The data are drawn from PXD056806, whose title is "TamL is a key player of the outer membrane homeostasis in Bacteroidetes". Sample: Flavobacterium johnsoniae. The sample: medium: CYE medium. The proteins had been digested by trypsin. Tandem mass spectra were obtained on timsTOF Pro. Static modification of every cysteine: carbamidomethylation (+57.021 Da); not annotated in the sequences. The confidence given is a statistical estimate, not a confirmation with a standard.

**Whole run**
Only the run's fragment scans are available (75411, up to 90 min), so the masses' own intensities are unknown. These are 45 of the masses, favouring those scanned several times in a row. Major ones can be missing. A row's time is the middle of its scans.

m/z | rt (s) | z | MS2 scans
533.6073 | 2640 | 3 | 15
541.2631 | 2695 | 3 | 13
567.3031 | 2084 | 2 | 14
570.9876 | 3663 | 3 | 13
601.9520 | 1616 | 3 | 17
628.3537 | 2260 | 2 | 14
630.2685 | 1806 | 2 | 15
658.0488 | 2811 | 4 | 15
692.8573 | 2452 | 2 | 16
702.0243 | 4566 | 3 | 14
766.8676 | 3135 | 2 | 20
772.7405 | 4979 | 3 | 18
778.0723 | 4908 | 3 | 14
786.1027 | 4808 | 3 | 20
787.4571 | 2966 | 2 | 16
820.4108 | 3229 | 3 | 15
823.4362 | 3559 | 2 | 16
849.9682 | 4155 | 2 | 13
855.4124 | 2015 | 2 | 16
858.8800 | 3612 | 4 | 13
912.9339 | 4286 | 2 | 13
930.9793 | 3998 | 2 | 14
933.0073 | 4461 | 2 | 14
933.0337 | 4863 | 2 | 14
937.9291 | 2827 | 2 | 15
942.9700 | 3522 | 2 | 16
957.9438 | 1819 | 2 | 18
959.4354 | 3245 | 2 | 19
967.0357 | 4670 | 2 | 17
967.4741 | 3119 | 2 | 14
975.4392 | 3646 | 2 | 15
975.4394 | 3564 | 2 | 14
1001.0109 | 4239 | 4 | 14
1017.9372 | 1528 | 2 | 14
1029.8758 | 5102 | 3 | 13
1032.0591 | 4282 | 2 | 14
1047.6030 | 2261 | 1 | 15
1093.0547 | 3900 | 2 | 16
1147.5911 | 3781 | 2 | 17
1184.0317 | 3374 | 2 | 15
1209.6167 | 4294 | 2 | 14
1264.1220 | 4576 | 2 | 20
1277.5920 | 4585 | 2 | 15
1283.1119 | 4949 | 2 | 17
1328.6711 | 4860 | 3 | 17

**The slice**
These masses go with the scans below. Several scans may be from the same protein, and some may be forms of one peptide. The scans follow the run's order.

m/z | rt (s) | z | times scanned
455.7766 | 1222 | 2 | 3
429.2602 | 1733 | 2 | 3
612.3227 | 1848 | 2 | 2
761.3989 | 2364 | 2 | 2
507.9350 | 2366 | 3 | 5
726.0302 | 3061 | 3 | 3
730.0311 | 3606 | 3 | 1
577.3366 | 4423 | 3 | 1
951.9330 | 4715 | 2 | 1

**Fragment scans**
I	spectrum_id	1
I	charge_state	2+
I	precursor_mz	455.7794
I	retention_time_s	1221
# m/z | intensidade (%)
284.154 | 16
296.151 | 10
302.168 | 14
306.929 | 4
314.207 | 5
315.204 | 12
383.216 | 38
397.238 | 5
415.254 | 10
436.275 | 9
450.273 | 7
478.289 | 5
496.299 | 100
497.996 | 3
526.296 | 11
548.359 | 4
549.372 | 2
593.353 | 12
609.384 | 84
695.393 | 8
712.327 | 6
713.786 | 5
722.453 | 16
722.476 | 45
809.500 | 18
Candidates, best first:
1) TSIIIAHR (confidence 0.99)
Interpreted peaks: 383.22 (y3 +AHR), 496.30 (y4 +I), 609.38 (y5 +I), 809.50 (y7 +SI), 415.25 (b4), 478.29 (y4-H2O), 314.21 (SII internal)

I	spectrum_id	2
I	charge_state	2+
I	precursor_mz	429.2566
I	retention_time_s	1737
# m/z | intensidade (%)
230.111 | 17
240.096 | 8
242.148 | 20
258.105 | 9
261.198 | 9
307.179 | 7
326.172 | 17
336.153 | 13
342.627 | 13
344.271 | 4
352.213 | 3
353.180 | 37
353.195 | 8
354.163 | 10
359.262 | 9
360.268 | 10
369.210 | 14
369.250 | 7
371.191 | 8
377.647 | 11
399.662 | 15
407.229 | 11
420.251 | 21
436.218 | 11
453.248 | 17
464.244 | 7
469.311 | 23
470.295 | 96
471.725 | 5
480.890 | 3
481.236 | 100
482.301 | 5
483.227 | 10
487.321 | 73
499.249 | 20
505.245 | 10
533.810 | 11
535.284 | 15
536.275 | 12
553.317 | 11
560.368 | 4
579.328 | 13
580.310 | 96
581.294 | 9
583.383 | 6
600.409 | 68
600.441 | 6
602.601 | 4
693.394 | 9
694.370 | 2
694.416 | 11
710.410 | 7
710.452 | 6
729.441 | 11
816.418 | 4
Candidates, best first:
1) QEIQVLK (confidence 0.90)
Interpreted peaks: 359.26 (y3 +VLK), 487.32 (y4 +Q), 600.41 (y5 +I), 729.44 (y6 +E), 258.11 (b2 +QE), 371.19 (b3 +I), 499.25 (b4 +Q), 469.31 (y4-H2O), 470.30 (y4-NH3), 583.38 (y5-NH3), 240.10 (b2-H2O), 353.18 (b3-H2O), 354.16 (b3-NH3), 481.24 (b4-H2O), 580.31 (b5-H2O), 581.29 (b5-NH3), 693.39 (b6-H2O), 694.37 (b6-NH3), 230.11 (a2), 420.25 (prec-H2O++), 242.15 (IQ internal)

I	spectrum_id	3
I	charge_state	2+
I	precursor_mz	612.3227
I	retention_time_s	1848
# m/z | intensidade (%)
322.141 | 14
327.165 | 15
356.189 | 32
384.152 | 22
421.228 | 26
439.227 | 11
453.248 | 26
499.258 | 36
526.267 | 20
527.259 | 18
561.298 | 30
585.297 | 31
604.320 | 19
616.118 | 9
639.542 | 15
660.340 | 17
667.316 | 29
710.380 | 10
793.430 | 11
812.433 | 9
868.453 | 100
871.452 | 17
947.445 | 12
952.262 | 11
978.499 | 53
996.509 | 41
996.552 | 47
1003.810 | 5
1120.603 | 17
Candidates, best first:
1) NIQGTAISTYR (confidence 0.99)
Interpreted peaks: 439.23 (y3 +TYR), 526.27 (y4 +S), 710.38 (y6 +AI), 868.45 (y8 +GT), 996.51 (y9 +Q), 356.19 (b3 +NIQ), 585.30 (b6 +GTA), 793.43 (y7-H2O), 978.50 (y9-H2O)

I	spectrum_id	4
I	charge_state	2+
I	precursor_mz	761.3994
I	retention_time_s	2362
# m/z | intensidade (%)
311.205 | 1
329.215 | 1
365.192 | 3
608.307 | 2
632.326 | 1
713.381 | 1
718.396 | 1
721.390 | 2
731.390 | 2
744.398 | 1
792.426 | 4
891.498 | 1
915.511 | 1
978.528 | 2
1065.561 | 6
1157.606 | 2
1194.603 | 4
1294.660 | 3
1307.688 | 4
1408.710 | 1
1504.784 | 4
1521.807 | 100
Candidates, best first:
1) INHPSEVLELDQK (confidence 0.90)
Interpreted peaks: 632.33 (y5), 1157.61 (y10), 1294.66 (y11 +H), 1408.71 (y12 +N), 365.19 (b3 +INH)
Apparently also in the isolation window: SKLESSVAITTMGAK, 2+, precursor 761.91. Ions: 608.31 (y6), 721.39 (y7), 731.39 (b7), 792.43 (y8), 891.50 (y9), 915.51 (b9), 978.53 (y10), 1065.56 (y11), 1194.60 (y12), 1307.69 (y13)

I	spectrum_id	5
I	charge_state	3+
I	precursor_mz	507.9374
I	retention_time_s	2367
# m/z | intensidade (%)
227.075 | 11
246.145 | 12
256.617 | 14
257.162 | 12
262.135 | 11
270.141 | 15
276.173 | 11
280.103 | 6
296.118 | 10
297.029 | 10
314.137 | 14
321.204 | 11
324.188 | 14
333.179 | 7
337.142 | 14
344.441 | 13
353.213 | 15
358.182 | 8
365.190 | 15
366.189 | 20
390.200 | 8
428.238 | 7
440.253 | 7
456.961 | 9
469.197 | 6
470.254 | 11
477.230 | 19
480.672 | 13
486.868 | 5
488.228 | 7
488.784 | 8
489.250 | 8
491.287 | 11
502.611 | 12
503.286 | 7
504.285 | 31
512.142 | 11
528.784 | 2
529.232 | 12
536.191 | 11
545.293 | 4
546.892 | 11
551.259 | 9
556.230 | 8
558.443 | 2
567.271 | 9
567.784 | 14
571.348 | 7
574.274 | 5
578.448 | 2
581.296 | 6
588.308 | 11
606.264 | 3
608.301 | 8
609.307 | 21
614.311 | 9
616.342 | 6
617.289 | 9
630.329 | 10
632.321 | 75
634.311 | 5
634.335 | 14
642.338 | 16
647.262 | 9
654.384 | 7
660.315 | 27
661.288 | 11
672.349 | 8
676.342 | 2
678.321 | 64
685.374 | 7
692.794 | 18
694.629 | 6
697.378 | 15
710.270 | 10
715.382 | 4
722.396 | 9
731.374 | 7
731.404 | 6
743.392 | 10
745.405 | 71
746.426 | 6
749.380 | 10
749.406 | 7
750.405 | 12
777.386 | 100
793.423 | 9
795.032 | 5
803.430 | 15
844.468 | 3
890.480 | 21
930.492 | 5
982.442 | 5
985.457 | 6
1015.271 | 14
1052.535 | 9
Candidates, best first:
1) INHPSEVLELDQK (confidence 0.99)
Interpreted peaks: 390.20 (y3 +DQK), 503.29 (y4 +L), 632.32 (y5 +E), 745.41 (y6 +L), 844.47 (y7 +V), 365.19 (b3 +INH), 678.32 (b6 +PSE), 777.39 (b7 +V), 890.48 (b8 +L), 614.31 (y5-H2O), 660.32 (b6-H2O), 661.29 (b6-NH3)

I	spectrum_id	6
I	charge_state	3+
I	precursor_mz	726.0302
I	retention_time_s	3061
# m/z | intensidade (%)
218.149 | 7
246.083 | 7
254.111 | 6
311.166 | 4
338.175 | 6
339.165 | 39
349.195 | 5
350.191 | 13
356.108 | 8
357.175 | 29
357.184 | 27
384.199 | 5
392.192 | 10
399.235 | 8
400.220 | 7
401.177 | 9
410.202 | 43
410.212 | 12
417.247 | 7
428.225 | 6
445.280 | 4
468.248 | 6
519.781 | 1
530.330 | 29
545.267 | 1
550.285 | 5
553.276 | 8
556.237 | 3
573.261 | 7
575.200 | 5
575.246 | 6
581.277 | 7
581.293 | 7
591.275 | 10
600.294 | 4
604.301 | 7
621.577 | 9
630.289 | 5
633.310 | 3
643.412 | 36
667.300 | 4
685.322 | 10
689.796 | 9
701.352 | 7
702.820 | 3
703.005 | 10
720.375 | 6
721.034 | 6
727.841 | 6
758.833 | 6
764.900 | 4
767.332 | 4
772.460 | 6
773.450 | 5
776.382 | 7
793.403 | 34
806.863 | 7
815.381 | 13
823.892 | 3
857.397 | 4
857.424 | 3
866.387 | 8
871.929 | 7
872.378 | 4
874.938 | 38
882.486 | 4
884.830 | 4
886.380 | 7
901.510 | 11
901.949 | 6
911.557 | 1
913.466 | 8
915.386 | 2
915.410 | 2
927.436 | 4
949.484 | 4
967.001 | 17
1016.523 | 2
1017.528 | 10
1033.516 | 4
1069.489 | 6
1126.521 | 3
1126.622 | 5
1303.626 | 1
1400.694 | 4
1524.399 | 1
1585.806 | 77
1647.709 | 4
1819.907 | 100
Candidates, best first:
1) ENIAYGKPDATDEEIIQAAK (confidence 0.99)
Interpreted peaks: 218.15 (y2 +AK), 417.25 (y4 +QA), 530.33 (y5 +I), 643.41 (y6 +I), 772.46 (y7 +E), 901.51 (y8 +E), 1016.52 (y9 +D), 1303.63 (y12 +DAT), 1400.69 (y13 +P), 764.90 (y14++ +K), 1585.81 (y15 +G), 793.40 (y15++), 874.94 (y16++ +Y), 1819.91 (y17 +A), 967.00 (y18++ +I), 357.18 (b3 +ENI), 591.28 (b5 +AY), 776.38 (b7 +GK), 702.82 (b13++), 767.33 (b14++ +E), 823.89 (b15++ +I), 399.24 (y4-H2O), 400.22 (y4-NH3), 550.29 (y10-H2O++), 901.95 (y17-NH3++), 339.17 (b3-H2O), 410.20 (b4-H2O), 573.26 (b5-H2O), 630.29 (b6-H2O), 428.23 (b8-H2O++), 758.83 (b14-NH3++), 815.38 (b15-NH3++)

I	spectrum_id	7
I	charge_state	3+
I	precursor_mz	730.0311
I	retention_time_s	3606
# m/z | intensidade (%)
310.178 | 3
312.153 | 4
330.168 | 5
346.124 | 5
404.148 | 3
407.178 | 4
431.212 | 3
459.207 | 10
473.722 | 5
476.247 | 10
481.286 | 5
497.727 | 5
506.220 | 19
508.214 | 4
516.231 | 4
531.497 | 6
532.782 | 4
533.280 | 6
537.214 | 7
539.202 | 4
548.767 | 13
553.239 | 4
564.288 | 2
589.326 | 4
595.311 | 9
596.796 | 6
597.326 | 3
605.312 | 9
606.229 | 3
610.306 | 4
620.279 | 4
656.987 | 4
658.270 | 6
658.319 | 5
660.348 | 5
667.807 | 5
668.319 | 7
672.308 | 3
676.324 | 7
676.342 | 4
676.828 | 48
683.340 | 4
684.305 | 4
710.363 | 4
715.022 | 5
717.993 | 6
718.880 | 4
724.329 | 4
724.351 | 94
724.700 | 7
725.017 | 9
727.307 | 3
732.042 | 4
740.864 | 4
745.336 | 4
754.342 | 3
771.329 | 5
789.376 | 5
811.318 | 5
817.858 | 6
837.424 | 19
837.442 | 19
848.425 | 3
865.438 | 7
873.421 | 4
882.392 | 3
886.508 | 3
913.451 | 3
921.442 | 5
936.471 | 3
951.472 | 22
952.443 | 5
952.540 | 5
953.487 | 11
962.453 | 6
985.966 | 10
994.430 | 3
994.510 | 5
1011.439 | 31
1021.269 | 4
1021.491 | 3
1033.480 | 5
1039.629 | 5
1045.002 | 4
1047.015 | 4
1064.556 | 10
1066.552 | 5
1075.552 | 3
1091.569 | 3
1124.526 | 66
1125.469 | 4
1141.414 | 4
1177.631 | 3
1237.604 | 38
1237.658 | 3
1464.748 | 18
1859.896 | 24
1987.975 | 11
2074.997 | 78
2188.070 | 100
Candidates, best first:
1) ISEEGTHQELINLEN[Deamidated]GIYK (confidence 0.95)
Interpreted peaks: 310.18 (y2 +YK), 595.31 (y5 +N[Deamidated]GI), 724.35 (y6 +E), 837.44 (y7 +L), 951.47 (y8 +N), 476.25 (y8++), 1064.56 (y9 +I), 532.78 (y9++), 1177.63 (y10 +L), 589.33 (y10++), 865.44 (y15++), 1987.98 (y17 +EE), 2075.00 (y18 +S), 330.17 (b3 +ISE), 459.21 (b4 +E), 516.23 (b5 +G), 754.34 (b7 +TH), 882.39 (b8 +Q), 1011.44 (b9 +E), 506.22 (b9++), 1124.53 (b10 +L), 1237.60 (b11 +I), 676.32 (b12++ +N), 1464.75 (b13 +L), 1021.49 (b18++), 921.44 (y16-NH3++), 985.97 (y17-NH3++), 312.15 (b3-H2O), 994.43 (b9-NH3), 610.31 (b11-H2O++), 667.81 (b12-NH3++), 431.21 (a4), 2188.07 (prec), 346.12 (SEE internal)

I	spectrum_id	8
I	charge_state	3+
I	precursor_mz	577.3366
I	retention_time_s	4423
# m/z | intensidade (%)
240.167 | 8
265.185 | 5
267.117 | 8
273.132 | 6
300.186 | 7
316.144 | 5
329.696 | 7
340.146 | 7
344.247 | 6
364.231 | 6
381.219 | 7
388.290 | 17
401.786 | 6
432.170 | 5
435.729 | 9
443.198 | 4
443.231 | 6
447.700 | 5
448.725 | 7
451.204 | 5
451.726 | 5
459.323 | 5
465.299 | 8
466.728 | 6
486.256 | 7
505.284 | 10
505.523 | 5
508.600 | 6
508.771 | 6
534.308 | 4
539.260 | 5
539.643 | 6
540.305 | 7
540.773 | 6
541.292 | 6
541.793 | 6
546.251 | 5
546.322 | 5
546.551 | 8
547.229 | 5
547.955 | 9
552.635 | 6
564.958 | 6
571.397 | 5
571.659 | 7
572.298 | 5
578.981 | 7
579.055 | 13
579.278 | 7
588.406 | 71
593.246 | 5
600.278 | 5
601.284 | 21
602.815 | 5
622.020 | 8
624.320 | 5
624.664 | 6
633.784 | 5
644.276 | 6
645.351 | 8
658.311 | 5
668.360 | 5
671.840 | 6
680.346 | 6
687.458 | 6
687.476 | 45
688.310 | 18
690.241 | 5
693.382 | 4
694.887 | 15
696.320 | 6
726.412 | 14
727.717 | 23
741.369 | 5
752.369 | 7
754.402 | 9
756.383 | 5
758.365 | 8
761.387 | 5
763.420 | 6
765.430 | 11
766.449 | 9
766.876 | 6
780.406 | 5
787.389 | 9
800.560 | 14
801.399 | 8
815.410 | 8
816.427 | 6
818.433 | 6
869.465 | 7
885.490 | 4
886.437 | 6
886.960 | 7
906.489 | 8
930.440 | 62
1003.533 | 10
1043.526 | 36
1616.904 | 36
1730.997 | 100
Candidates, best first:
1) LSDKELDEIVSIIKK (confidence 0.99)
Interpreted peaks: 388.29 (y3 +IKK), 588.41 (y5 +SI), 687.48 (y6 +V), 344.25 (y6++), 800.56 (y7 +I), 465.30 (y8++ +E), 1616.90 (y14), 539.64 (y14+++), 801.40 (b7), 930.44 (b8 +E), 1043.53 (b9 +I), 668.36 (b6-H2O), 571.66 (prec-NH3+++), 486.26 (DKEL internal)

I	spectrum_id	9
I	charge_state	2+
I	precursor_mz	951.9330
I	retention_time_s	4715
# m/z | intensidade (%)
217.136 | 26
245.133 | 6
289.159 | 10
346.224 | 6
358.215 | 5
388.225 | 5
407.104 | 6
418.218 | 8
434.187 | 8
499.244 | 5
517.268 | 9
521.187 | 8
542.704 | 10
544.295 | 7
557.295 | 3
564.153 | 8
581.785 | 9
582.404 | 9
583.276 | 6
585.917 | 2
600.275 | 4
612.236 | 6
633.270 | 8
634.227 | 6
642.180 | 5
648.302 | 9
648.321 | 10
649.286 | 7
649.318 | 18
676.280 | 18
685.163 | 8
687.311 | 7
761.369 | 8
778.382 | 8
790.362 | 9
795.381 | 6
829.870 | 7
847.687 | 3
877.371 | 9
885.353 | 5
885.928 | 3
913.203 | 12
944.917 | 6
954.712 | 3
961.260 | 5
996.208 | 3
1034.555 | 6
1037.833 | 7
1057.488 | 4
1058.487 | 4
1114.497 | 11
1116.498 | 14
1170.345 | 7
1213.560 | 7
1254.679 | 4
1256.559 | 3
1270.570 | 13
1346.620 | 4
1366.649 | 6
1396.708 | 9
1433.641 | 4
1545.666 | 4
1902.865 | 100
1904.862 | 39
Candidates, best first:
1) MIIDCGVGDFFMEVNR (confidence 0.99)
Interpreted peaks: 289.16 (y2 +NR), 388.23 (y3 +V), 517.27 (y4 +E), 648.32 (y5 +M), 795.38 (y6 +F), 1057.49 (y8 +DF), 1114.50 (y9 +G), 1213.56 (y10 +V), 1270.57 (y11 +G), 1545.67 (y13 +DC), 829.87 (y14++ +I), 245.13 (b2 +MI), 358.22 (b3 +I), 633.27 (b5 +DC), 217.14 (a2), 1058.49 (y8 iso1)

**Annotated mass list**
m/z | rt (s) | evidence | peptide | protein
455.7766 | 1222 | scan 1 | TSIIIAHR | ABC transporter, permease/ATP-binding protein (A0A1M6TKT4)
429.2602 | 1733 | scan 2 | QEIQVLK | ABC transporter, permease/ATP-binding protein (A0A1M6TKT4)
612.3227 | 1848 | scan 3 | NIQGTAISTYR | Beta-N-acetylglucosaminidase-like protein Glycoside hydrolase family 20 (A5FB64)
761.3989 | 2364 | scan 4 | INHPSEVLELDQK | 30S ribosomal protein S1 (A0A1M6TFV7)
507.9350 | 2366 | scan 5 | INHPSEVLELDQK | 30S ribosomal protein S1 (A0A1M6TFV7)
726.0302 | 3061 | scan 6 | ENIAYGKPDATDEEIIQAAK | ABC transporter, permease/ATP-binding protein (A0A1M6TKT4)
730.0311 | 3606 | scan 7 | ISEEGTHQELINLEN[Deamidated]GIYK | ABC transporter, permease/ATP-binding protein (A0A1M6TKT4)
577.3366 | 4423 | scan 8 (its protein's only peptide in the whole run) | LSDKELDEIVSIIKK | Predicted transcriptional regulator (A0A1M5N177) (rests on one peptide)
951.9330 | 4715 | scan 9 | MIIDCGVGDFFMEVNR | Candidate esterase Carbohydrate esterase family 1 (A5FAG7)

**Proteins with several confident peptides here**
- Scans 1, 2, 6 and 7: 4 peptides of ABC transporter, permease/ATP-binding protein (SAMN05444388_11538, A0A1M6TKT4). These scans cover residues 365-371, 446-465, 541-548 and 566-584 of its 594 residues.